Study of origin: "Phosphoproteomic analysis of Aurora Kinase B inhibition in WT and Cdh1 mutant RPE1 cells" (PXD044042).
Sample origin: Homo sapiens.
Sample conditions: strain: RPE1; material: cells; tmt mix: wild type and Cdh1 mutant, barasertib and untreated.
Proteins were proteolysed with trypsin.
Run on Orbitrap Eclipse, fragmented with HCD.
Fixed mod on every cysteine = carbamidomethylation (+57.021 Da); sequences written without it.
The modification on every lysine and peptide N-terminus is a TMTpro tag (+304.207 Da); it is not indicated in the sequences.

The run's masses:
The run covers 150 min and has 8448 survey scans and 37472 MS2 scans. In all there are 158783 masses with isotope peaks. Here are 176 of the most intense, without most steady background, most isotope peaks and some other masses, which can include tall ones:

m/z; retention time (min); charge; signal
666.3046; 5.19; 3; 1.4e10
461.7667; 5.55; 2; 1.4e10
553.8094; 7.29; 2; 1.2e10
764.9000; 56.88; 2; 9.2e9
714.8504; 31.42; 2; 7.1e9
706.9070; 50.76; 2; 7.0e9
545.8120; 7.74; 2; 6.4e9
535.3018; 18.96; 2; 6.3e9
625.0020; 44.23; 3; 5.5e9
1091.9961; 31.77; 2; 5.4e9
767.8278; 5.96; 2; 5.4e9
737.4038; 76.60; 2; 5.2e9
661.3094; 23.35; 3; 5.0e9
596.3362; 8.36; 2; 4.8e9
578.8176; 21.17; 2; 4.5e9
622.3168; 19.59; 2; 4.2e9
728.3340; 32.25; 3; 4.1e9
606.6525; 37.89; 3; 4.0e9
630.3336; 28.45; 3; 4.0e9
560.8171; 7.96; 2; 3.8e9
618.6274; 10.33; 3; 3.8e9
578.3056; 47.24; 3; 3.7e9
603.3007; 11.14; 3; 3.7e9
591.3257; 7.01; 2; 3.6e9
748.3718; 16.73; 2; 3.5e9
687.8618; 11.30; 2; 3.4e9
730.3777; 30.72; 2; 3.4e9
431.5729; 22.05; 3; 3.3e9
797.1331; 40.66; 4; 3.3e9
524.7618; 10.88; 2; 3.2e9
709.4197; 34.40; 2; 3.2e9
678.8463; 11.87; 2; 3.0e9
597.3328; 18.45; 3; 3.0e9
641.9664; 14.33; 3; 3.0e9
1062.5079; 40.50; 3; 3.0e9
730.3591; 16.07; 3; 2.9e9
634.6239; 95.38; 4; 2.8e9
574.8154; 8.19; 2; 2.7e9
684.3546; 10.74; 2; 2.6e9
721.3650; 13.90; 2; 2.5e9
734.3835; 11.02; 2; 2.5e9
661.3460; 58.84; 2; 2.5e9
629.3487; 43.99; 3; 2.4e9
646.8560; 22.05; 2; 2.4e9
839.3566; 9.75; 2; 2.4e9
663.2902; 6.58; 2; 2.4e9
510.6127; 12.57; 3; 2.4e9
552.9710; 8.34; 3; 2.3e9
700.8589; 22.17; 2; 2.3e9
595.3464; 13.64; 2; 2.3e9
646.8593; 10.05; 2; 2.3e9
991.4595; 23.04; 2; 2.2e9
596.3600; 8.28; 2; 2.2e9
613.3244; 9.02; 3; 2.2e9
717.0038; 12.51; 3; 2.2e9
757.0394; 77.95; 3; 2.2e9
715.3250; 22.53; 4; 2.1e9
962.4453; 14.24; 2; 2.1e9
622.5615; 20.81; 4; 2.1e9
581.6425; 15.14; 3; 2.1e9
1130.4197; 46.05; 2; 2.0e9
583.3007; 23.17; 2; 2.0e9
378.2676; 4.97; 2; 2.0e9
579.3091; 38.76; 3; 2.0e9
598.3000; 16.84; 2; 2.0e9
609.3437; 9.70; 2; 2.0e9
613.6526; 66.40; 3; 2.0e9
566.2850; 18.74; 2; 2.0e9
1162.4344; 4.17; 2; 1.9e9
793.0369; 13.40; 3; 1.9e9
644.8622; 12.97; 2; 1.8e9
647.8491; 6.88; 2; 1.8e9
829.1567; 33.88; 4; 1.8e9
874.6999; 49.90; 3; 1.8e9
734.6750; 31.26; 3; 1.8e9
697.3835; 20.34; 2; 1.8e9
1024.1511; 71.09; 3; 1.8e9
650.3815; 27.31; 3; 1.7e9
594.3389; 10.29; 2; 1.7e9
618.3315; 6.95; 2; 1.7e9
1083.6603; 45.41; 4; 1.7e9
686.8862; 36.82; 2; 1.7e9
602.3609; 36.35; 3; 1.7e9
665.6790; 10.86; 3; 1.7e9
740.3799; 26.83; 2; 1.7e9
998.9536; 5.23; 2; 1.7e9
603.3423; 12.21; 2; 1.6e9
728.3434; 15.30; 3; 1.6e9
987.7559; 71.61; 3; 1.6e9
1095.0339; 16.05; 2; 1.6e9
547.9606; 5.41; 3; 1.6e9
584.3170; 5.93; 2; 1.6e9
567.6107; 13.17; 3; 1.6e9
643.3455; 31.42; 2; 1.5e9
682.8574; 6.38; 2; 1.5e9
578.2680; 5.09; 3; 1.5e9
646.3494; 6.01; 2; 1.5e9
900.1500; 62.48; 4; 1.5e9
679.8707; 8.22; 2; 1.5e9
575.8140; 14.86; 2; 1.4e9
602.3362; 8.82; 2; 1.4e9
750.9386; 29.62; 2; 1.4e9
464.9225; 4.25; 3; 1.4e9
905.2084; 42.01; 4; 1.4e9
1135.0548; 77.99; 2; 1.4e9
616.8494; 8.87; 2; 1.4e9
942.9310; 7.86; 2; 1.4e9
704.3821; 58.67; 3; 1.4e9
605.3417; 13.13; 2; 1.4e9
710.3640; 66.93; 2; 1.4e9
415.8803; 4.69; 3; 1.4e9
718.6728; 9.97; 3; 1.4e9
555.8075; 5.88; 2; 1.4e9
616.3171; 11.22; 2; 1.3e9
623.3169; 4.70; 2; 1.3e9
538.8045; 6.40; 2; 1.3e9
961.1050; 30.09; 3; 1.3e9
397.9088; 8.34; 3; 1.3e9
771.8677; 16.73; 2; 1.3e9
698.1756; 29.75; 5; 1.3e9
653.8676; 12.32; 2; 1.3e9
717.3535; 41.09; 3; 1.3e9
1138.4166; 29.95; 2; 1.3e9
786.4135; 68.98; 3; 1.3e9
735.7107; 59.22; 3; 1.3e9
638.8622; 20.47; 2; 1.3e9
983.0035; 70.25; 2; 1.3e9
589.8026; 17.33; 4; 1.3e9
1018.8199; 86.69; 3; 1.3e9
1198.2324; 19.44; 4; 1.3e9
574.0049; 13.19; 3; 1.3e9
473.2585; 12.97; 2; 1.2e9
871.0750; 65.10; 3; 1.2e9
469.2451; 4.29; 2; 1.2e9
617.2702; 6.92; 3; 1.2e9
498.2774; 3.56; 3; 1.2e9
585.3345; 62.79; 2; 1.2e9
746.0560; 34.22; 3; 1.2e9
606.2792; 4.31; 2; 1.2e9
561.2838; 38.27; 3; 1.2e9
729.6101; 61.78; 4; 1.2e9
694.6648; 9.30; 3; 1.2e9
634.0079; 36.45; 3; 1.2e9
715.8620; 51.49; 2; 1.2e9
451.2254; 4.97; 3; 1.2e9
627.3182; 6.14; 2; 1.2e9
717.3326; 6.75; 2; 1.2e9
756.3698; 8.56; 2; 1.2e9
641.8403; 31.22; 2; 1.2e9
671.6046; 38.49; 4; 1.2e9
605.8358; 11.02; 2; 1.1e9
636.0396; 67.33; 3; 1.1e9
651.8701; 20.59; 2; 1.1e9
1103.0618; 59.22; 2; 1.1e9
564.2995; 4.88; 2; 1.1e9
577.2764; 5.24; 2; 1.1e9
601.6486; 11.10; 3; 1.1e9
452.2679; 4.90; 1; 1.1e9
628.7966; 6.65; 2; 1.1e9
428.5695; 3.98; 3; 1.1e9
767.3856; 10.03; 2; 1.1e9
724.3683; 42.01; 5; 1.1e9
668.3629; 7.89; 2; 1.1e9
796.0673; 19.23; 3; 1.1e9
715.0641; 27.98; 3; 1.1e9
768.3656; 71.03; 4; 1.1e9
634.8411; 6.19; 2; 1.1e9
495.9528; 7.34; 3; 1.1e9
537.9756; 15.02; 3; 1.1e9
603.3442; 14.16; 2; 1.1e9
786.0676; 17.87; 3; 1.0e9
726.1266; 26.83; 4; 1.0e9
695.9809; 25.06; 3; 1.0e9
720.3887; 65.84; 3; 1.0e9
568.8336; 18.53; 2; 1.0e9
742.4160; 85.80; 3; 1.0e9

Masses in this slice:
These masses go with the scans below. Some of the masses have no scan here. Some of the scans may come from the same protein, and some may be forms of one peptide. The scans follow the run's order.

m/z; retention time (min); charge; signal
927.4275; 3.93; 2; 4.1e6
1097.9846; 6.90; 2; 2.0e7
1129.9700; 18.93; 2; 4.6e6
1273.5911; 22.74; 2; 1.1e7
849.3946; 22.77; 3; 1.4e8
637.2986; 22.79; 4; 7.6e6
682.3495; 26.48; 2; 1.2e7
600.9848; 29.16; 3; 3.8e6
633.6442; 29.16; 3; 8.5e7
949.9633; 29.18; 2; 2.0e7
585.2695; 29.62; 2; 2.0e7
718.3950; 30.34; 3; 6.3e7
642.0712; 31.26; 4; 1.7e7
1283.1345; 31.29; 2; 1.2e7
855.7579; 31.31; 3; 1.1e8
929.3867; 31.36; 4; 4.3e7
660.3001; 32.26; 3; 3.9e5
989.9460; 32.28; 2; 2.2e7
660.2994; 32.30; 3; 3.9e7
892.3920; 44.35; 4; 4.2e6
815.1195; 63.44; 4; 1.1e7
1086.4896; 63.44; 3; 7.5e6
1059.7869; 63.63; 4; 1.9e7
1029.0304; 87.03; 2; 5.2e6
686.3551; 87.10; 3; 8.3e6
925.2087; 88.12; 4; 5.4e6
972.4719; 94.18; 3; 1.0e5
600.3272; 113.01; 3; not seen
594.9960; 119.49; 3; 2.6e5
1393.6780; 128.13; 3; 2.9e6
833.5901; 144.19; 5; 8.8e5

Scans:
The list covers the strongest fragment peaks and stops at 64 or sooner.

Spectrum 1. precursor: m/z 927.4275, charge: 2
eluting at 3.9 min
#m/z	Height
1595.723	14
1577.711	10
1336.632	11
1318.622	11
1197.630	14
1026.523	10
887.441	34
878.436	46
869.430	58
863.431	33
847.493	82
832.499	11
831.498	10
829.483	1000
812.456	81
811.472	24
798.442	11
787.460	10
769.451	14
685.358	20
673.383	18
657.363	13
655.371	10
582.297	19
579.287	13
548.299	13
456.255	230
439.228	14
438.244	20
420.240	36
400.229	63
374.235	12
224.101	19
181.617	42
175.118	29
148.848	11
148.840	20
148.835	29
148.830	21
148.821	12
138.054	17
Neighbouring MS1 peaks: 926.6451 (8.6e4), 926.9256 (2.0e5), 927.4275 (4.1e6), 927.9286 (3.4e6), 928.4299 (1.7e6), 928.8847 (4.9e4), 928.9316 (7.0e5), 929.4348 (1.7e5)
Candidate: DQHLNNSSSS[Phospho]PQR (tentative); DQHLNNS[Phospho]SSSPQR (speculative); DQHLNNSS[Phospho]SSPQR (speculative); DQHLNNSSS[Phospho]SPQR (speculative)
Positional isomers that this scan does not fully resolve.
Ions assigned for the leading candidate:
400.23 y(3)
878.44 p-H3PO4++
420.24 b(1)
175.12 y(1)
685.36 b(3)
548.30 b(2)
657.36 a(3)
1336.63 y(12)-H3PO4
798.44 b(4)
1026.52 b(6)

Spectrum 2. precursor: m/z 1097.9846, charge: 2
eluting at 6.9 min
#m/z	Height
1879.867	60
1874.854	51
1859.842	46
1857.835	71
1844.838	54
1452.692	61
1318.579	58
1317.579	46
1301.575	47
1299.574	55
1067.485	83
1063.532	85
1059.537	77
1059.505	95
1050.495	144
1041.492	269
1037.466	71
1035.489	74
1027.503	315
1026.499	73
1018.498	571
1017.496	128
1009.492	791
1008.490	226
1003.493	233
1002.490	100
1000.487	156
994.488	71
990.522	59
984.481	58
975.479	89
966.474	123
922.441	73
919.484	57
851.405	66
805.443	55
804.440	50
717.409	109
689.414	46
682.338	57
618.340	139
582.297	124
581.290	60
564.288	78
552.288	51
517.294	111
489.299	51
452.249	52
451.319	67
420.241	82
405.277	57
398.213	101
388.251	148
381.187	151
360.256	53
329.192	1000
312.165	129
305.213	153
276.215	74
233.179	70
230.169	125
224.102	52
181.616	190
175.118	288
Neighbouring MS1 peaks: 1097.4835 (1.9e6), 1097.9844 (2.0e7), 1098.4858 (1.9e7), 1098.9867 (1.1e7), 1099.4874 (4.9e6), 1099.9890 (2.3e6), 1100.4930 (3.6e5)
Candidate: M[Oxidation]ETVSNASSSSNPSS[Phospho]PGR (good)
Ions assigned:
329.19 y(3)
175.12 y(1)
305.21 intact tag
618.34 b(3)-CH4SO
312.17 y(3)-NH3
582.30 y(6)-H3PO4
517.29 b(2)-CH4SO
717.41 b(4)-CH4SO
398.21 y(4)-H3PO4
581.29 b(2)
682.34 b(3)
452.25 b(1)
804.44 b(5)-CH4SO

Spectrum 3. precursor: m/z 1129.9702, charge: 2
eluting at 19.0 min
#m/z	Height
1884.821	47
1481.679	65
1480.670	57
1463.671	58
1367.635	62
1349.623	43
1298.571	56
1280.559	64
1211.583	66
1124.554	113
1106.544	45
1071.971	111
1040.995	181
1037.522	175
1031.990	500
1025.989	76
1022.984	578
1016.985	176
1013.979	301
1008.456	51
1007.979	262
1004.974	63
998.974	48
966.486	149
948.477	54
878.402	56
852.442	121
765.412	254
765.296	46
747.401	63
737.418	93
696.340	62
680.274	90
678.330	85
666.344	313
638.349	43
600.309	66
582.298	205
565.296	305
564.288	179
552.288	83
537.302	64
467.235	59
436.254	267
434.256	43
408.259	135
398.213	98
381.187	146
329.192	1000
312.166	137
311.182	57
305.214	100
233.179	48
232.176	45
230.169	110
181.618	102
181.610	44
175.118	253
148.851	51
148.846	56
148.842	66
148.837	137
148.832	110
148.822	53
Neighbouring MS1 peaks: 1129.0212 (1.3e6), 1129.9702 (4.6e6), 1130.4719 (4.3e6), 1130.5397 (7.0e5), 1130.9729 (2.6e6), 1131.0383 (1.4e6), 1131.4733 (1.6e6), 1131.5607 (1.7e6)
Candidate: METVSNASSSS[Phospho]NPSS[Phospho]PGR (fair); METVSNASSS[Phospho]SNPSS[Phospho]PGR (speculative)
Positional isomers that this scan does not fully resolve.
Ions assigned for the leading candidate:
329.19 y(3)
666.34 b(3)
565.30 b(2)
436.25 b(1)
765.41 b(4)
175.12 y(1)
582.30 y(6)-H3PO4
1037.52 b(7)
966.49 b(6)
312.17 y(3)-NH3
408.26 a(1)
852.44 b(5)
1124.55 b(8)
305.21 intact tag
398.21 y(4)-H3PO4
737.42 a(4)
680.27 y(6)
1211.58 b(9)
1481.68 b(12)-H3PO4
537.30 a(2)
747.40 b(4)-H2O
696.34 y(7)-H3PO4
1367.64 b(11)-H3PO4
311.18 y(3)-H2O
948.48 b(6)-H2O
1106.54 b(8)-H2O
638.35 a(3)

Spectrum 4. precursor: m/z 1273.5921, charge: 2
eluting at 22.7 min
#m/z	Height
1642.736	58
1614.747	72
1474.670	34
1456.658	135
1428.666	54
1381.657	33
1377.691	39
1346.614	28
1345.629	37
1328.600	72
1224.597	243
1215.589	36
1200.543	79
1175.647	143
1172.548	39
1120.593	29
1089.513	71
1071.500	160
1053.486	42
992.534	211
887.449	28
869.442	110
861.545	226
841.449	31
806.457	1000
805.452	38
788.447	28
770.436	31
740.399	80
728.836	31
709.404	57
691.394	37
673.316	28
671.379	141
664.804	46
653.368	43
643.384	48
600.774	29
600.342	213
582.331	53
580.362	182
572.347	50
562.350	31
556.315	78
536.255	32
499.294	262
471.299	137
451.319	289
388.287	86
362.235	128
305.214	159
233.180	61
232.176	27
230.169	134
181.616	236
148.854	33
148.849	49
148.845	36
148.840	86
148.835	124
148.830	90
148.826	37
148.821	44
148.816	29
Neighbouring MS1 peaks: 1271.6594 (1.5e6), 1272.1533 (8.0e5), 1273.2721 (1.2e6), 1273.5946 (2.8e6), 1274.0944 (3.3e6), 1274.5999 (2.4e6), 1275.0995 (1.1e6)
Candidate: GHTASES[Phospho]DEQQWPEEK (fair); GHTAS[Phospho]ESDEQQWPEEK (speculative)
Positional isomers that this scan does not fully resolve.
Ions assigned for the leading candidate:
806.46 y(4)
451.32 y(1)
499.29 b(2)
1224.60 p-H3PO4++
600.34 b(3)
992.53 y(5)
580.36 y(2)
1071.50 b(8)-H3PO4
305.21 intact tag
671.38 b(4)
471.30 a(2)
1456.66 b(11)-H3PO4
362.24 b(1)
869.44 b(6)-H2O
740.40 b(5)-H2O
1200.54 b(9)-H3PO4
1328.60 b(10)-H3PO4
1642.74 b(12)-H3PO4
709.40 y(3)
582.33 b(3)-H2O
572.35 a(3)
643.38 a(4)
664.80 b(10)-H3PO4++
653.37 b(4)-H2O
1377.69 y(8)
691.39 y(3)-H2O
536.26 b(8)-H3PO4++
562.35 y(2)-H2O
728.84 b(11)-H3PO4++
1120.59 y(6)
600.77 b(9)-H3PO4++
788.45 y(4)-H2O
887.45 b(6)

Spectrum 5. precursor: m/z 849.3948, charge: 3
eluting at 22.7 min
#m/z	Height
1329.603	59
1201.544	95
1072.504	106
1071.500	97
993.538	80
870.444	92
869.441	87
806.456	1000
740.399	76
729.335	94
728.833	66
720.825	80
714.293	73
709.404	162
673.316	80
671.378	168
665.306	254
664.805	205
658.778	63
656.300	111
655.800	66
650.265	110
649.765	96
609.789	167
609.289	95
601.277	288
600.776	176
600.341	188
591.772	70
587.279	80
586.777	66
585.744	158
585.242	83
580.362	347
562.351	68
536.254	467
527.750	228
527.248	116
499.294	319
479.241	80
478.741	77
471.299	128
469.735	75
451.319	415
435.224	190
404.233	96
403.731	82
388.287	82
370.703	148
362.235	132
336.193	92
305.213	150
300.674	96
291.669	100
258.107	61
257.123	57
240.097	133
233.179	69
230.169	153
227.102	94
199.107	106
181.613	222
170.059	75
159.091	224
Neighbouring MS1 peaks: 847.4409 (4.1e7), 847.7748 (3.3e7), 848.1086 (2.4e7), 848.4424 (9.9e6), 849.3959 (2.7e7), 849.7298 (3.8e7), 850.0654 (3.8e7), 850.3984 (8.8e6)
Candidate: GHTAS[Phospho]ESDEQQWPEEK (firm)
Ions assigned:
806.46 y(4)
536.25 b(8)-H3PO4++
451.32 y(1)
580.36 y(2)
499.29 b(2)
665.31 b(10)-H3PO4++ 13C
159.09 immonium W
664.81 b(10)-H3PO4++
435.22 b(6)-H3PO4++
600.34 b(3)
600.78 b(9)-H3PO4++
671.38 b(4)
709.40 y(3)
305.21 intact tag
370.70 b(5)-H3PO4++
240.10 EQ-H2O internal
362.24 b(1)
471.30 a(2)
650.27 b(9)++ 13C
199.11 PE-CO internal
1072.50 b(8)-H3PO4 13C
291.67 b(3)-H2O++
1071.50 b(8)-H3PO4
649.77 b(9)++
300.67 b(3)++
729.34 b(11)-H3PO4++ 13C
227.10 PE internal
870.44 b(6)-H3PO4 13C
336.19 b(4)++
869.44 b(6)-H3PO4
585.24 b(8)++
403.73 y(4)++
479.24 b(7)-H3PO4++ 13C
478.74 b(7)-H3PO4++
740.40 b(5)-H3PO4
562.35 y(2)-H2O
728.83 b(11)-H3PO4++
258.11 EQ internal
257.12 QQ internal

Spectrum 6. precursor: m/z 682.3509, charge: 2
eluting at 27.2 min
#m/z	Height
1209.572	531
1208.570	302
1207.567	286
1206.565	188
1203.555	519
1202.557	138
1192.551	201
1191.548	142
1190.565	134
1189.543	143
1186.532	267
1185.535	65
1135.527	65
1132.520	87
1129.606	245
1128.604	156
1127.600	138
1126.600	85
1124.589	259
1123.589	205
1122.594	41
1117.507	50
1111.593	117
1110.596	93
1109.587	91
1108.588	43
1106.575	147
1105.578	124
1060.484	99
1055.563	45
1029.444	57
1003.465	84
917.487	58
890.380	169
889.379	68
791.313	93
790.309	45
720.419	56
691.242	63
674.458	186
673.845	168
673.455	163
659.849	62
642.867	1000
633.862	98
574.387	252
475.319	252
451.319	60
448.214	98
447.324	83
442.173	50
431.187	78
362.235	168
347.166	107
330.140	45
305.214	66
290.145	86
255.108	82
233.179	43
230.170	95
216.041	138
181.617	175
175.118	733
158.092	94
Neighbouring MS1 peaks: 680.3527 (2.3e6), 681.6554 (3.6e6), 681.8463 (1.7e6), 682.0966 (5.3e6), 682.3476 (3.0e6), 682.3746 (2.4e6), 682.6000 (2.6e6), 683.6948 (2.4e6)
Candidate: GIVVY[Phospho]TGDR (firm)
Ions assigned:
175.12 y(1)
475.32 b(2)
574.39 b(3)
362.24 b(1)
673.46 b(4)
216.04 immonium Y(ph)
347.17 y(3)
448.21 y(4)
158.09 y(1)-NH3
290.15 y(2)
447.32 a(2)
431.19 y(4)-NH3
889.38 y(7)
305.21 intact tag
691.24 y(5)
442.17 VVY[Phospho] internal
330.14 y(3)-NH3
790.31 y(6)

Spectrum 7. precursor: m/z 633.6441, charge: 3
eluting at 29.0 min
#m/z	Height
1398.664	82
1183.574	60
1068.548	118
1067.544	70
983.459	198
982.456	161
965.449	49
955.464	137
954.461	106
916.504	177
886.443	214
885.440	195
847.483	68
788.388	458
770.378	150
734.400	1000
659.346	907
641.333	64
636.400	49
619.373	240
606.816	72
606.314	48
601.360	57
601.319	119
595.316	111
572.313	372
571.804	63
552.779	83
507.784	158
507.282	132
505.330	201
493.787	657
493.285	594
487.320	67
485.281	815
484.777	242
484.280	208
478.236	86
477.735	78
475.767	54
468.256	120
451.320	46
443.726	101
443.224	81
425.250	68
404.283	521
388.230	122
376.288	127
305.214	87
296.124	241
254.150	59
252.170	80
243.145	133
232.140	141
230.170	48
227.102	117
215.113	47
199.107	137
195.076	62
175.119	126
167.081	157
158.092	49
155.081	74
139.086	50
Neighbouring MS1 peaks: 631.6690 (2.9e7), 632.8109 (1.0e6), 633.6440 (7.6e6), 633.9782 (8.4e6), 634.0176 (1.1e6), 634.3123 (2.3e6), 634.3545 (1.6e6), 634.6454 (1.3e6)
Candidate: VTNDIS[Phospho]PESSPGVGR (firm)
Ions assigned:
734.40 b(4)
659.35 y(7)
485.28 y(5)
404.28 b(1)
788.39 y(8)
572.31 y(6)
619.37 b(3)
886.44 y(9) 13C
505.33 b(2)
885.44 y(9)
916.50 b(6)-H3PO4
770.38 y(8)-H2O
232.14 y(2)
199.11 PE-CO internal
243.15 y(5)++
376.29 a(1)
175.12 y(1)
388.23 y(4)
468.26 y(5)-NH3
227.10 PE internal
954.46 y(10)-H3PO4
305.21 intact tag
478.24 y(10)-H3PO4++ 13C
443.22 y(9)++
477.74 y(10)-H3PO4++
155.08 PG internal
1067.54 y(11)-H3PO4
847.48 b(5)
487.32 b(2)-H2O
641.33 y(7)-H2O
254.15 PGV internal
601.36 b(3)-H2O
158.09 y(1)-NH3
215.11 y(2)-NH3

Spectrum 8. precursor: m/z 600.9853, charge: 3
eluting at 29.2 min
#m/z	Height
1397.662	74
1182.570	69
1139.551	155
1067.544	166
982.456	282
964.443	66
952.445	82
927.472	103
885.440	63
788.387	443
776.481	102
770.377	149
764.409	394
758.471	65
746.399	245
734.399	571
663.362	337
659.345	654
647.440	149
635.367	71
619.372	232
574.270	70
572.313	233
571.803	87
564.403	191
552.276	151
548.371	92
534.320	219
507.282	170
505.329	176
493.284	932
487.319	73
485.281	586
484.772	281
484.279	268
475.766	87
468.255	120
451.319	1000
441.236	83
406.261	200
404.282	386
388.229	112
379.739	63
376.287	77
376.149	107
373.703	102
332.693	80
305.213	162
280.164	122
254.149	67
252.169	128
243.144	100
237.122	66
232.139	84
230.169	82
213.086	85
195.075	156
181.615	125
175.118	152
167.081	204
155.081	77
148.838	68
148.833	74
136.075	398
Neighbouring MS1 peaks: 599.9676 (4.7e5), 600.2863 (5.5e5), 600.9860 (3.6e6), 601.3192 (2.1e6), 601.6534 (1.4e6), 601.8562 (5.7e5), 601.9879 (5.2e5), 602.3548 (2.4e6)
Against scan 7, the neutral mass is about 97.98 Da lighter. Recurring here: that scan's y(2), y(4), y(5), y(5)++, y(6), y(7), y(8) and y(9).
Candidate: VTNDIS[Dehydrated]PESSPGVGR (good)
Ions assigned:
659.35 y(7)
485.28 y(5)
734.40 b(4)
788.39 y(8)
404.28 b(1)
572.31 y(6)
619.37 b(3)
505.33 b(2)
1067.54 y(11)
305.21 intact tag
175.12 y(1)
770.38 y(8)-H2O
280.16 IS[Dehydrated]P internal
468.26 y(5)-NH3
388.23 y(4)
243.14 y(5)++
232.14 y(2)
376.29 a(1)
1397.66 y(14)
487.32 b(2)-H2O
1182.57 y(12)
254.15 PGV internal
885.44 y(9)

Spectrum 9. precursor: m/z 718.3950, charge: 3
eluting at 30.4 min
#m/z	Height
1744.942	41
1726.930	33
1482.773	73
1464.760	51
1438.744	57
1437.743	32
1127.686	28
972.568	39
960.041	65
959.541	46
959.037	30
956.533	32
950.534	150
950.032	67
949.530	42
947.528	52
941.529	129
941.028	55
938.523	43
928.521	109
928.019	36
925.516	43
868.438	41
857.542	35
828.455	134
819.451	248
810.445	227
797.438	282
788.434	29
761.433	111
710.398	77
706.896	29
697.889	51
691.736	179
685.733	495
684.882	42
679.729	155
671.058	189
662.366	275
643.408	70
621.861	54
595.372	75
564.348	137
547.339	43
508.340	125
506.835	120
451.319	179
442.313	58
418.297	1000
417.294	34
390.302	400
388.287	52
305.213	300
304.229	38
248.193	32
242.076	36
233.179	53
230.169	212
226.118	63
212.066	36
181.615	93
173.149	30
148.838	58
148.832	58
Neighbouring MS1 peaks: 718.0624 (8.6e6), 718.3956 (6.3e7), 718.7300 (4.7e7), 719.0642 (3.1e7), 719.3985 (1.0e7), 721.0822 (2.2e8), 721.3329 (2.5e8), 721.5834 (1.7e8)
Candidate: LPQTS[Phospho]DDEKK (fair); LPQT[Phospho]SDDEKK (speculative)
Positional isomers that this scan does not fully resolve.
Ions assigned for the leading candidate:
418.30 b(1)
685.73 p-H3PO4+++
390.30 a(1)
305.21 intact tag
819.45 y(9)-H3PO4++
451.32 y(1)
564.35 y(4)++
506.84 y(3)++
643.41 b(3)
226.12 PQ internal
442.31 y(2)++
621.86 y(5)++
868.44 y(9)++
706.90 y(7)-H3PO4++
1127.69 y(4)

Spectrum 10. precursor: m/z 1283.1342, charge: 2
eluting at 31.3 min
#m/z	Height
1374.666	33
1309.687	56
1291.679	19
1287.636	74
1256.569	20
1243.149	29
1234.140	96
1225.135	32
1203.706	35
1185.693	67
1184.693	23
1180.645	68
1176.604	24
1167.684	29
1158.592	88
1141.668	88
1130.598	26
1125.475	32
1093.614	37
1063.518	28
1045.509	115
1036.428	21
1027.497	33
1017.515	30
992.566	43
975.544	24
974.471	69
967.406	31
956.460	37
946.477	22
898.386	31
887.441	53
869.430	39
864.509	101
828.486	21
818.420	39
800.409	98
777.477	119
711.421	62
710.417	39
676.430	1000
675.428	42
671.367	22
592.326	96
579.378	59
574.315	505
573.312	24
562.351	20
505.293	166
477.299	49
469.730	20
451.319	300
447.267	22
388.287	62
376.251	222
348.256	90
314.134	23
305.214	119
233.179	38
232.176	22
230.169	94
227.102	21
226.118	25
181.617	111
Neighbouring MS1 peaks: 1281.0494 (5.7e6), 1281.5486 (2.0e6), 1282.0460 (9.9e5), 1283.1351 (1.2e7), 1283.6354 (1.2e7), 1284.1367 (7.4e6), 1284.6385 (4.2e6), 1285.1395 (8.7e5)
Candidate: AES[Phospho]PESSAIESTQSTPQK (good)
Ions assigned:
676.43 y(3)
574.32 b(3)-H3PO4
451.32 y(1)
376.25 b(1)
505.29 b(2)
305.21 intact tag
777.48 y(4)
1045.51 b(8)-H3PO4
864.51 y(5)
800.41 b(5)-H3PO4
1234.14 p-H3PO4++
348.26 a(1)
1158.59 b(9)-H3PO4
1287.64 b(10)-H3PO4
974.47 b(7)-H3PO4
1180.65 y(8)
579.38 y(2)
1309.69 y(9)
887.44 b(6)-H3PO4
477.30 a(2)
992.57 y(6)
1093.61 y(7)
1374.67 b(11)-H3PO4
1125.48 b(8)-H2O
967.41 b(6)-H2O
898.39 b(5)
226.12 PQ internal
975.54 y(6)-NH3
314.13 PES internal
671.37 b(4)-H3PO4
227.10 PE internal
562.35 y(2)-NH3
1256.57 b(9)
1291.68 y(9)-H2O

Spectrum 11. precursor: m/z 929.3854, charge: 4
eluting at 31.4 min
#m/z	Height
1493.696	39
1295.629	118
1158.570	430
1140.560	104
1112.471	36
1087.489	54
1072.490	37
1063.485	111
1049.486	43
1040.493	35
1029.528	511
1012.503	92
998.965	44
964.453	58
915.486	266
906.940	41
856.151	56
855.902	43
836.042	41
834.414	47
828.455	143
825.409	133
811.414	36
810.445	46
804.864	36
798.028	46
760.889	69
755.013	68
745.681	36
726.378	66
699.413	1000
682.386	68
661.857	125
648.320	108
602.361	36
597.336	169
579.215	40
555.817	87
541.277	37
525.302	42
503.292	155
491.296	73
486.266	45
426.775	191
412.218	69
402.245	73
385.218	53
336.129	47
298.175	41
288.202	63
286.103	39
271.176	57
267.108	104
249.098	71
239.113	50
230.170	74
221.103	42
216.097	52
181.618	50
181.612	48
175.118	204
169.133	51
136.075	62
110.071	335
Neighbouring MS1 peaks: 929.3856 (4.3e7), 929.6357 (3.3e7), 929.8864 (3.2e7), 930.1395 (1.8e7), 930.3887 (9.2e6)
Candidate: KDEET[Phospho]EESEY[Phospho]DS[Phospho]EHENSEPVTNIR (fair); KDEET[Phospho]EES[Phospho]EYDS[Phospho]EHENSEPVTNIR (speculative)
Positional isomers that this scan does not fully resolve.
Ions assigned for the leading candidate:
699.41 y(6)
1029.53 y(9)
1158.57 y(10)
110.07 immonium H
915.49 y(8)
175.12 y(1)
426.78 b(2)++
597.34 b(5)-H3PO4++
503.29 y(4)
828.46 y(7)
661.86 b(6)-H3PO4++
1295.63 y(11)
648.32 y(11)++
1140.56 y(10)-H2O
267.11 EH internal
1012.50 y(9)-NH3
555.82 b(4)++
491.30 b(3)++
402.25 y(3)
249.10 EH-H2O internal
412.22 PVTN internal
682.39 y(6)-NH3
726.38 b(7)-H3PO4++
288.20 y(2)
136.08 immonium Y
271.18 y(2)-NH3
385.22 y(3)-NH3
216.10 TN internal
239.11 EH-CO internal
834.41 b(9)-H3PO4++
810.45 y(7)-H2O
486.27 y(4)-NH3
525.30 PVTNI internal
298.18 PVT internal
1493.70 y(13)-H3PO4
602.36 y(5)
804.86 y(14)-H3PO4++

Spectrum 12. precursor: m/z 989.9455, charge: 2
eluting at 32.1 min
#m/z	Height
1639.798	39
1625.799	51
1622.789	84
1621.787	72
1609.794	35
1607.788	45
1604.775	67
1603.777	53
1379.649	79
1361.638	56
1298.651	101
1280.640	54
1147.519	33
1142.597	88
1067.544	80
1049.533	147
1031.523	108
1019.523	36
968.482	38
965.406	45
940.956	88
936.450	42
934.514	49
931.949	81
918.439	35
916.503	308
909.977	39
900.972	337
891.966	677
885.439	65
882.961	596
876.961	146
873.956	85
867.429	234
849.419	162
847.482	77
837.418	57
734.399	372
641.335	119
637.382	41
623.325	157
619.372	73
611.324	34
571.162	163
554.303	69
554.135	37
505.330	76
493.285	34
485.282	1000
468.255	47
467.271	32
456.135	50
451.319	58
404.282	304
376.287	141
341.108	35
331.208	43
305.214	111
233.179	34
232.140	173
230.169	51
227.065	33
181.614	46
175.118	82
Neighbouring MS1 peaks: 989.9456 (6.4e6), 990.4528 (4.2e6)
Against scan 7, the neutral mass is about 79.97 Da heavier. Shared peaks include scan 7's b(1), b(2), b(3), b(4), b(5), y(1), y(2) and y(5). Shifted by that mass: that scan's y(9) to 965.41.
Candidate: VTNDIS[Phospho]PESS[Phospho]PGVGR (firm)
Ions assigned:
485.28 y(5)
734.40 b(4)
916.50 b(6)-H3PO4
404.28 b(1)
867.43 y(9)-H3PO4
232.14 y(2)
376.29 a(1)
641.34 y(7)-H3PO4
305.21 intact tag
1142.60 b(8)-H3PO4
940.96 p-H3PO4++
175.12 y(1)
847.48 b(5)
505.33 b(2)
619.37 b(3)
554.30 y(6)-H3PO4
468.26 y(5)-NH3
965.41 y(9)
331.21 y(3)
1147.52 y(11)-H3PO4

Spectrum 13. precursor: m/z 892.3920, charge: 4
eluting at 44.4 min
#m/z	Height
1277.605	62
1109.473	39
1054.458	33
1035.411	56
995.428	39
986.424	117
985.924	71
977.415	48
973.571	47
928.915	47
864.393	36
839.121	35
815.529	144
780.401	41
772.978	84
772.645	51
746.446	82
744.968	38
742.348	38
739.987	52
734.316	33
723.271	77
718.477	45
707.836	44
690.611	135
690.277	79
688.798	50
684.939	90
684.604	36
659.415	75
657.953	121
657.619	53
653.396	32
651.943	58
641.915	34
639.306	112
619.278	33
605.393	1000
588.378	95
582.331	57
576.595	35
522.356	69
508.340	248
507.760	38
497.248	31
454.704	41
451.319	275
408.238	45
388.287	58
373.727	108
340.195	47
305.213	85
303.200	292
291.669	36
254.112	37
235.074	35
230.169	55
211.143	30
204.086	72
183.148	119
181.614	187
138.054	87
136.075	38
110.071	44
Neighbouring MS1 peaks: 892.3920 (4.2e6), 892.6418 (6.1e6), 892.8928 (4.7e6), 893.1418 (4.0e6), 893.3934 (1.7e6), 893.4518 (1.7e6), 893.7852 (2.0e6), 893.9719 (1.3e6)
Candidate: GRLDS[Phospho]SEMDHS[Phospho]ENEDYTM[Oxidation]SSPLPGK (speculative); GRLDS[Phospho]SEMDHSENEDYTM[Oxidation]SS[Phospho]PLPGK (speculative); GRLDS[Phospho]SEMDHSENEDYTM[Oxidation]S[Phospho]SPLPGK (speculative)
Positional isomers that this scan does not fully resolve.
Ions assigned for the leading candidate:
605.39 y(3)
303.20 y(3)++
451.32 y(1)
508.34 y(2)
815.53 y(5)
183.15 PL-CO internal
639.31 b(9)-H3PO4++
373.73 b(4)++
305.21 intact tag
746.45 b(4)
1277.61 b(9)-H3PO4
408.24 b(5)-H3PO4++
718.48 y(4)
707.84 b(10)-H3PO4++
110.07 immonium H
136.08 immonium Y
235.07 M[Oxidation]S internal
211.14 PL internal

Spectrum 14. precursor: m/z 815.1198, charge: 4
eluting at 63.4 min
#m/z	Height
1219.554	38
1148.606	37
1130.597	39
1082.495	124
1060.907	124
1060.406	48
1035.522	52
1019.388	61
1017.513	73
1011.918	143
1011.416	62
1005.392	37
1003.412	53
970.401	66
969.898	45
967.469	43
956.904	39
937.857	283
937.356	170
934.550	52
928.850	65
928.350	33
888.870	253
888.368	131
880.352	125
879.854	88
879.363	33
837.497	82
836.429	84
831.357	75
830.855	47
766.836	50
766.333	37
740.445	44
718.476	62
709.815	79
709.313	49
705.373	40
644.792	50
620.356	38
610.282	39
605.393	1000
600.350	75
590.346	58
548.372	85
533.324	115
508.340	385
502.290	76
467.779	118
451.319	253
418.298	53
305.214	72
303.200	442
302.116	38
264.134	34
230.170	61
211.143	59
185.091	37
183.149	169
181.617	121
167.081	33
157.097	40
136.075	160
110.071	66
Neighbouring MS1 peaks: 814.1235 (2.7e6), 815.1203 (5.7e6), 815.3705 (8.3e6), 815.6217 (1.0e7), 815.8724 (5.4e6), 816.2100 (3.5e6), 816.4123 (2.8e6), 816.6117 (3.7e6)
Candidate: LDSSEMDHS[Phospho]ENEDYTMSSPLPGK (firm)
Ions assigned:
605.39 y(3)
303.20 y(3)++
508.34 y(2)
937.86 b(13)++ 13C
451.32 y(1)
888.87 b(13)-H3PO4++ 13C
937.36 b(13)++
183.15 PL-CO internal
136.08 immonium Y
888.37 b(13)-H3PO4++
1060.91 b(15)-NH3++
1082.50 b(7)
533.32 b(2)
836.43 b(5)
709.82 b(10)-H3PO4++ 13C
831.36 b(12)-H3PO4++ 13C
305.21 intact tag
970.40 b(14)-H3PO4++ 13C
110.07 immonium H
928.85 b(13)-NH3++
718.48 y(4)
211.14 PL internal
418.30 b(1)
766.84 b(11)-H3PO4++ 13C
644.79 b(9)-H3PO4++
709.31 b(10)-H3PO4++
1060.41 b(15)-H2O++
830.86 b(12)-H3PO4++
969.90 b(14)-H3PO4++
967.47 b(6)
157.10 SP-CO internal
610.28 b(8)++
620.36 b(3)
1219.55 b(8)
185.09 SP internal
766.33 b(11)-H3PO4++
167.08 SP-H2O internal
928.35 b(13)-H2O++

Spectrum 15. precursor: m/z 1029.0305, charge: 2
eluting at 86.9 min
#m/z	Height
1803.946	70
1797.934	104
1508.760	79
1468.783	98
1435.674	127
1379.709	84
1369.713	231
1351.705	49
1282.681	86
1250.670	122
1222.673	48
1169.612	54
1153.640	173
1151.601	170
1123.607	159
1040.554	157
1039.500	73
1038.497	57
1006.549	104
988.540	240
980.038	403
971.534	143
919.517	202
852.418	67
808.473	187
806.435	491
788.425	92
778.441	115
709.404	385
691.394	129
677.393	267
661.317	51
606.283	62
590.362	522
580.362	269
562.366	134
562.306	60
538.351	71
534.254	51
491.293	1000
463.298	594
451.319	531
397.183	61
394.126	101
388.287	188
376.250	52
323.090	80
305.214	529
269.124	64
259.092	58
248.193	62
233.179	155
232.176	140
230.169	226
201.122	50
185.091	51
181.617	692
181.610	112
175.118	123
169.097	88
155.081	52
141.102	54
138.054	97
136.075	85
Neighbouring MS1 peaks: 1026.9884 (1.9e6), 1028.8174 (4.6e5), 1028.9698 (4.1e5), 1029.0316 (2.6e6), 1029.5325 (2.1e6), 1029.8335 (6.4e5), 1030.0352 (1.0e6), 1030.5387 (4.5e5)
Candidate: WVSELS[Phospho]YVEEK (firm)
Ions assigned:
491.29 b(1)
463.30 a(1)
451.32 y(1)
305.21 intact tag
590.36 b(2)
806.44 b(4)
980.04 p-H3PO4++
709.40 y(3)
580.36 y(2)
677.39 b(3)
988.54 b(6)-H3PO4
1369.71 y(9)-H3PO4
919.52 b(5)
808.47 y(4)
1153.64 y(7)-H3PO4
1151.60 b(7)-H3PO4
1040.55 y(6)-H3PO4
971.53 y(5)
562.37 a(2)
691.39 y(3)-H2O
1250.67 b(8)-H3PO4
778.44 a(4)
1468.78 y(10)-H3PO4
788.43 b(4)-H2O
1282.68 y(8)-H3PO4
136.08 immonium Y
1379.71 b(9)-H3PO4
1508.76 b(10)-H3PO4
259.09 EE internal

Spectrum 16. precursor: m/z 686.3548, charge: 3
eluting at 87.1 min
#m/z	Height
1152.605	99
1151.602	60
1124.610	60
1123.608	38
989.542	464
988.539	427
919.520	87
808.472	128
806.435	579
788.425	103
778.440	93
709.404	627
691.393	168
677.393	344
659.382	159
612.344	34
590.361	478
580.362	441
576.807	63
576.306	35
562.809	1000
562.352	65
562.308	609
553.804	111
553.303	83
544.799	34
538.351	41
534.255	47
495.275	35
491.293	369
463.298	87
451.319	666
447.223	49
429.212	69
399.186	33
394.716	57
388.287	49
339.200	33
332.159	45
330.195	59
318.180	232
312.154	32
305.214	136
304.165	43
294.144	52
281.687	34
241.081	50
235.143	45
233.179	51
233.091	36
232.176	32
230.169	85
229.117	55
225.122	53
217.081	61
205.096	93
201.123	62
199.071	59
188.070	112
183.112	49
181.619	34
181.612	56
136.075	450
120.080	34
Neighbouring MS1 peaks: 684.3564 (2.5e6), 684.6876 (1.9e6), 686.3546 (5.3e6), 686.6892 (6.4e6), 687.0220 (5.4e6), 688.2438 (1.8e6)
The same neutral mass as scan 15, in a different charge state and at about the same time. Shared peaks include that scan's b(2), b(3), b(4), b(5), y(1), y(2), y(3) and y(4).
Candidate: WVSELS[Phospho]YVEEK (firm)
Ions assigned:
451.32 y(1)
709.40 y(3)
806.44 b(4)
590.36 b(2)
989.54 b(6)-H3PO4 13C
136.08 immonium Y
580.36 y(2)
988.54 b(6)-H3PO4
491.29 b(1)
677.39 b(3)
691.39 y(3)-H2O
659.38 b(3)-H2O
305.21 intact tag
808.47 y(4)
788.43 b(4)-H2O
778.44 a(4)
919.52 b(5)
463.30 a(1)
562.35 y(2)-H2O
201.12 VE-CO internal
217.08 SE internal
1151.60 b(7)-H3PO4
199.07 SE-H2O internal
229.12 VE internal

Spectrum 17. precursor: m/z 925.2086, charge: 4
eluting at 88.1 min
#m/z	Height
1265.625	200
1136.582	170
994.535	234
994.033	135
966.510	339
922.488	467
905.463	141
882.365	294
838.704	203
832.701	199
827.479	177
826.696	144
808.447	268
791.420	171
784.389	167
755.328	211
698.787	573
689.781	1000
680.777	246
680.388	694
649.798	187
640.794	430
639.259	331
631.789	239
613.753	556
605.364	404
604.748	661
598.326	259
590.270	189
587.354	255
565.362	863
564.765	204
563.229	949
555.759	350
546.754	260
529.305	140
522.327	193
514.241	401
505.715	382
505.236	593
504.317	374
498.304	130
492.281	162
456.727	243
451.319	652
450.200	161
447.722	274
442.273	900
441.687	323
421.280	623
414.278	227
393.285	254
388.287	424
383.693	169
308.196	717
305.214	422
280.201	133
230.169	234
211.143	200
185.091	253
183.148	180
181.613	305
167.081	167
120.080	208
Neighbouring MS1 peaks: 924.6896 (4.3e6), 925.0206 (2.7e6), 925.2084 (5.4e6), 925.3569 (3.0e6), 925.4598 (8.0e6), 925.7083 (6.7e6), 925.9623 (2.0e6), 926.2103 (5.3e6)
Candidate: HSS[Phospho]GEQDTSTLPSPPLLTTVEDVNQDNK (good); HS[Phospho]SGEQDTSTLPSPPLLTTVEDVNQDNK (speculative)
Positional isomers that this scan does not fully resolve.
Ions assigned for the leading candidate:
563.23 b(7)++
442.27 b(1)
565.36 y(2)
308.20 PPL internal
680.39 y(3)
604.75 b(8)-H2O++
451.32 y(1)
421.28 PPLL internal
698.79 b(10)-H2O++
613.75 b(8)++
922.49 y(5)
305.21 intact tag
605.36 PSPPLL internal
514.24 b(7)-H3PO4++
505.72 b(6)++
441.69 b(5)++
882.37 b(5)
808.45 y(4)
598.33 b(3)-H3PO4
185.09 PS internal
456.73 b(6)-H3PO4++
994.54 y(15)++ 13C
414.28 a(1)
755.33 b(11)-H2O++
564.77 b(8)-H3PO4++
211.14 LP internal
1265.63 y(8)
522.33 PPLLT internal
183.15 LP-CO internal
791.42 y(4)-NH3
1136.58 y(7)
784.39 b(5)-H3PO4
167.08 PS-H2O internal
492.28 PSPPL internal
905.46 y(5)-NH3
529.31 b(2)
994.03 y(15)++

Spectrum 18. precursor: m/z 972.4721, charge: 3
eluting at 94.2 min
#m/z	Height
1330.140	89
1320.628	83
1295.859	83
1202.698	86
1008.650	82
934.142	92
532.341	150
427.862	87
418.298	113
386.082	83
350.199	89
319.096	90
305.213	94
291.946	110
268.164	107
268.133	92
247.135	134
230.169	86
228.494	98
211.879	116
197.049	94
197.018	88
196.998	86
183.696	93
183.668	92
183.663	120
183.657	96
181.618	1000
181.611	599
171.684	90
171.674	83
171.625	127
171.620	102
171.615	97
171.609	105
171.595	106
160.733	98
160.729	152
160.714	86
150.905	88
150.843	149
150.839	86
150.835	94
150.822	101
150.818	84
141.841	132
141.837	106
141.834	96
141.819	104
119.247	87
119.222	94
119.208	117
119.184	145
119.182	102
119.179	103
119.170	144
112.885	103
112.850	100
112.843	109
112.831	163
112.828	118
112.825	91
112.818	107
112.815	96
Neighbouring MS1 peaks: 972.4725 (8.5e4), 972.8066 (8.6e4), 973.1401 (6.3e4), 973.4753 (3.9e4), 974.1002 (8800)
Candidate: unidentified

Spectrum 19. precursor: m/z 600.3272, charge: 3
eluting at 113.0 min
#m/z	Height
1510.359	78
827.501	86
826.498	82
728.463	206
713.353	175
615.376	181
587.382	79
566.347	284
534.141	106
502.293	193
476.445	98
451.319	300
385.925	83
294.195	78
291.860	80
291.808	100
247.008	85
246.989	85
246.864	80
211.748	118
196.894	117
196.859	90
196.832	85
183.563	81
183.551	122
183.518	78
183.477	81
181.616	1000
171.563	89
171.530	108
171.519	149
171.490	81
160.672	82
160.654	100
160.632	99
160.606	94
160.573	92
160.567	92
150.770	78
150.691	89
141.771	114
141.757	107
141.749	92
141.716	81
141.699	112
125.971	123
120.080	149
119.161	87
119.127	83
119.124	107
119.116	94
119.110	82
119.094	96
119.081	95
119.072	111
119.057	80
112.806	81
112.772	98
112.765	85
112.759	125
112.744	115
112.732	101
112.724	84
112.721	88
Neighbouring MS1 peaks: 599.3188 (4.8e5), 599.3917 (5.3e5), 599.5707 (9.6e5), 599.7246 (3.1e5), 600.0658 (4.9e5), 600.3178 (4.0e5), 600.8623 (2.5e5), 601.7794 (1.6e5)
Candidate: S[Phospho]QLLM[Oxidation]LFDK (firm)
Ions assigned:
451.32 y(1)
566.35 y(2)
728.46 b(4)-H3PO4
502.29 b(2)-H3PO4
615.38 b(3)-H3PO4
713.35 b(3)
120.08 immonium F
827.50 y(4) 13C
826.50 y(4)

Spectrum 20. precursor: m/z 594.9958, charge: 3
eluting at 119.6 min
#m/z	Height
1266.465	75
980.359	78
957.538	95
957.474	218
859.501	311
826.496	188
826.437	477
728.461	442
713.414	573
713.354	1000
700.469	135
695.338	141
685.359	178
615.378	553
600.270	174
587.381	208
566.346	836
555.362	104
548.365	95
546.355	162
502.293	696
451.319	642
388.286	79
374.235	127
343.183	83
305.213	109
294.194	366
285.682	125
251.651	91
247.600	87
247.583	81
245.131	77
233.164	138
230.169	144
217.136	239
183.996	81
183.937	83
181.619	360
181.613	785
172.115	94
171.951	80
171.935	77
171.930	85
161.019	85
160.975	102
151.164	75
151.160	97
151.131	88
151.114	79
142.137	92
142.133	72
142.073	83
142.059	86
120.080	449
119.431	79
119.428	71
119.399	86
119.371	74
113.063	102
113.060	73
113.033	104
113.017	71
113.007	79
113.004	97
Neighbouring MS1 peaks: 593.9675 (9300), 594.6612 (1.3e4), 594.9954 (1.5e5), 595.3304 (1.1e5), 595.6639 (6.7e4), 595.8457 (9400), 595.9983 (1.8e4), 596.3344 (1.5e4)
Against scan 19, this peptide measures about 15.99 Da lighter. Recurring here: scan 19's b(3), y(1), y(2) and y(4).
Candidate: S[Phospho]QLLMLFDK (firm)
Ions assigned:
713.35 b(3)
566.35 y(2)
502.29 b(2)-H3PO4
451.32 y(1)
713.41 y(3)
615.38 b(3)-H3PO4
826.44 b(4)
120.08 immonium F
728.46 b(4)-H3PO4
859.50 b(5)-H3PO4
217.14 LM-CO internal
957.47 b(5)
826.50 y(4)
685.36 a(3)
600.27 b(2)
695.34 b(3)-H2O
305.21 intact tag
957.54 y(5)
245.13 LM internal

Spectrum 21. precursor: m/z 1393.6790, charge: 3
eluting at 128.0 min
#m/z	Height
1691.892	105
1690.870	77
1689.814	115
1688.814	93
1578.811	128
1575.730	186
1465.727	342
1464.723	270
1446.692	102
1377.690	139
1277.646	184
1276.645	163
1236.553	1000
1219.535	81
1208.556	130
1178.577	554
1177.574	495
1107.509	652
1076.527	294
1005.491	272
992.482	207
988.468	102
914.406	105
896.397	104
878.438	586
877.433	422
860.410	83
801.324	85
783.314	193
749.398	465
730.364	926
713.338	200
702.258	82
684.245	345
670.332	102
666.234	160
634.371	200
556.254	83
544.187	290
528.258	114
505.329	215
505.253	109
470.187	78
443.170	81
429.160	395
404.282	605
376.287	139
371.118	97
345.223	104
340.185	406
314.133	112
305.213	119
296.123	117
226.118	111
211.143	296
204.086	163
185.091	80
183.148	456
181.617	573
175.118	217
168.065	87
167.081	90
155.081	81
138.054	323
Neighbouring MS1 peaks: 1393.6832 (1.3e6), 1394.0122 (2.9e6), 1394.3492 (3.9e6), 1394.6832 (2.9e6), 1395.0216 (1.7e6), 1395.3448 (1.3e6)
Candidate: VTEDENDEPIEIPSEDDGTVLLSTVTAQFPGACGLR (firm)
Ions assigned:
1236.55 b(8)
730.36 y(7)
1107.51 b(7)
404.28 b(1)
878.44 b(5)
1178.58 y(11) 13C
1177.57 y(11)
749.40 b(4)
183.15 PI-CO internal
877.43 y(8)
340.19 EPI internal
429.16 PSED internal
1465.73 y(14) 13C
211.14 PI internal
1076.53 y(10)
544.19 PSEDD internal
1005.49 y(9)
1464.72 y(14)
175.12 y(1)
505.33 b(2)
992.48 b(6)
713.34 y(7)-NH3
634.37 b(3)
1575.73 b(11)
1277.65 y(12) 13C
1276.65 y(12)
1377.69 y(13)
376.29 a(1)
1208.56 a(8)
305.21 intact tag
296.12 PSE-H2O internal
1689.81 b(12) 13C
314.13 PSE internal
226.12 PGA internal
505.25 y(4)
345.22 y(3)
988.47 y(9)-NH3
1446.69 b(10)
1688.81 b(12)
167.08 PS-H2O internal
556.25 PGACGL internal
860.41 y(8)-NH3
1219.54 b(8)-NH3
443.17 PGACG internal
155.08 PG internal
185.09 PS internal

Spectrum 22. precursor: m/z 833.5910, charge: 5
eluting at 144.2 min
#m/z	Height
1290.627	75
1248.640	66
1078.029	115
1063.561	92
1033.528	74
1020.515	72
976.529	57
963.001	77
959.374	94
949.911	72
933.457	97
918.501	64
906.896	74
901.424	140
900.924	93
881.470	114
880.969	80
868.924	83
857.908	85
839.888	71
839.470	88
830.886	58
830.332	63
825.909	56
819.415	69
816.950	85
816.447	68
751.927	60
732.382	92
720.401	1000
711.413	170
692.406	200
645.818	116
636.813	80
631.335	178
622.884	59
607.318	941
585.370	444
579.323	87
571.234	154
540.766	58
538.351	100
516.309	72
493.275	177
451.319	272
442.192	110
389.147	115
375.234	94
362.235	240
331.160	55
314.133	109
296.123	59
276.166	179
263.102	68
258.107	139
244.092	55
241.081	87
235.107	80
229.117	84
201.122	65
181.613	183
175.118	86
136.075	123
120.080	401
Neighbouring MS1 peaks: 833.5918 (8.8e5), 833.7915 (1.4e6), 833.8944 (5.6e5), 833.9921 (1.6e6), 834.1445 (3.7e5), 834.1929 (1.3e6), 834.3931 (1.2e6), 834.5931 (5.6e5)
Candidate: GMNLPTDQEMQEVIDFLSGFNM[Oxidation]GQSHQGS[Phospho]PLVTR (firm)
Ions assigned:
720.40 b(4)
607.32 b(3)
585.37 y(5)
120.08 immonium F
362.24 b(1)
692.41 a(4)
276.17 y(2)
493.28 b(2)
711.41 y(7)-H3PO4
571.23 PTDQE internal
901.42 y(17)-H3PO4++ 13C
258.11 QE internal
389.15 QEM internal
442.19 PTDQ internal
314.13 PTD internal
375.23 y(3)
900.92 y(17)-H3PO4++
1063.56 y(10)-H3PO4
839.47 y(8)-H3PO4
579.32 a(3)
175.12 y(1)
229.12 EV internal
235.11 DF-CO internal
1290.63 b(9)
1033.53 b(7)
949.91 y(17)++
263.10 DF internal
1248.64 y(12)-H3PO4
201.12 LS internal
918.50 b(6)
296.12 PTD-H2O internal
976.53 y(9)-H3PO4
244.09 DQ internal

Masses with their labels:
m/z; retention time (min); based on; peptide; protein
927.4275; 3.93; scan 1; DQHLNNSSSS[Phospho]PQR (site uncertain); PCM1
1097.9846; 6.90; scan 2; M[Oxidation]ETVSNASSSSNPSS[Phospho]PGR; PDS5B
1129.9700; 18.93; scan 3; METVSNASSSS[Phospho]NPSS[Phospho]PGR (site uncertain); PDS5B
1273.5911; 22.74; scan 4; GHTASES[Phospho]DEQQWPEEK (site uncertain); PDS5B
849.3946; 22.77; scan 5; GHTAS[Phospho]ESDEQQWPEEK; PDS5B
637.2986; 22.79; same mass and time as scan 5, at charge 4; GHTAS[Phospho]ESDEQQWPEEK; PDS5B
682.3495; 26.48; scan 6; GIVVY[Phospho]TGDR; ATP1A1
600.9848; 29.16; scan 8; VTNDIS[Dehydrated]PESSPGVGR; PCM1
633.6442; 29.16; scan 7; VTNDIS[Phospho]PESSPGVGR; PCM1
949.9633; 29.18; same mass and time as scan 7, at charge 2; VTNDIS[Phospho]PESSPGVGR; PCM1
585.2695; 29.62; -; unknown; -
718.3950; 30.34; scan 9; LPQTS[Phospho]DDEKK (site uncertain); SLIRP
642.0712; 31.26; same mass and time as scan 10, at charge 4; AES[Phospho]PESSAIESTQSTPQK; PDS5B
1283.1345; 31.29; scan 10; AES[Phospho]PESSAIESTQSTPQK; PDS5B
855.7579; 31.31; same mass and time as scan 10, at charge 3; AES[Phospho]PESSAIESTQSTPQK; PDS5B
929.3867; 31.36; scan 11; KDEET[Phospho]EESEY[Phospho]DS[Phospho]EHENSEPVTNIR (site uncertain); PCM1
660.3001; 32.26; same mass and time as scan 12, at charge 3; VTNDIS[Phospho]PESS[Phospho]PGVGR; PCM1
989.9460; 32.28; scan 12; VTNDIS[Phospho]PESS[Phospho]PGVGR; PCM1
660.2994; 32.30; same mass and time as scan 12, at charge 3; VTNDIS[Phospho]PESS[Phospho]PGVGR; PCM1
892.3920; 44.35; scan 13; GRLDS[Phospho]SEMDHS[Phospho]ENEDYTM[Oxidation]SSPLPGK (only a guess); PDS5B, if the peptide is right
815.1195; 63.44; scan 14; LDSSEMDHS[Phospho]ENEDYTMSSPLPGK; PDS5B
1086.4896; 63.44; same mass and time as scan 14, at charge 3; LDSSEMDHS[Phospho]ENEDYTMSSPLPGK; PDS5B
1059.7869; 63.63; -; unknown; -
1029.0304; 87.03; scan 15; WVSELS[Phospho]YVEEK; PCM1
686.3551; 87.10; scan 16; WVSELS[Phospho]YVEEK; PCM1
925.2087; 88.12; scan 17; HSS[Phospho]GEQDTSTLPSPPLLTTVEDVNQDNK (site uncertain); GARRE1
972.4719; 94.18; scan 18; unknown; -
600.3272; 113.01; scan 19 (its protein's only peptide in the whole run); S[Phospho]QLLM[Oxidation]LFDK; NPRL3 (rests on one peptide)
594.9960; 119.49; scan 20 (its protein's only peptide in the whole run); S[Phospho]QLLMLFDK; NPRL3 (rests on one peptide)
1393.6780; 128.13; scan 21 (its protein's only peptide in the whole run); VTEDENDEPIEIPSEDDGTVLLSTVTAQFPGACGLR; TARDBP (rests on one peptide)
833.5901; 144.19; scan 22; GMNLPTDQEMQEVIDFLSGFNM[Oxidation]GQSHQGS[Phospho]PLVTR; GARRE1

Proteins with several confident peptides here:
- Scans 1, 7, 8, 11, 12, 15 and 16: 4 peptides of Pericentriolar material 1 protein (PCM1, Q15154). These scans cover residues 60-74, 422-434, 526-549 and 986-996 of its 2024 residues.
- Scans 2, 3, 4, 5, 10 and 14: 4 peptides of Sister chromatid cohesion protein PDS5 homolog B (PDS5B, Q9NTI5). These scans cover residues 1152-1169, 1174-1196, 1253-1268 and 1356-1373 of its 1447 residues. Scan 13 may belong here too.
- Scans 17 and 22: 2 peptides of Granule associated Rac and RHOG effector protein 1 (GARRE1, O15063). These scans cover residues 637-670 and 944-971 of its 1070 residues.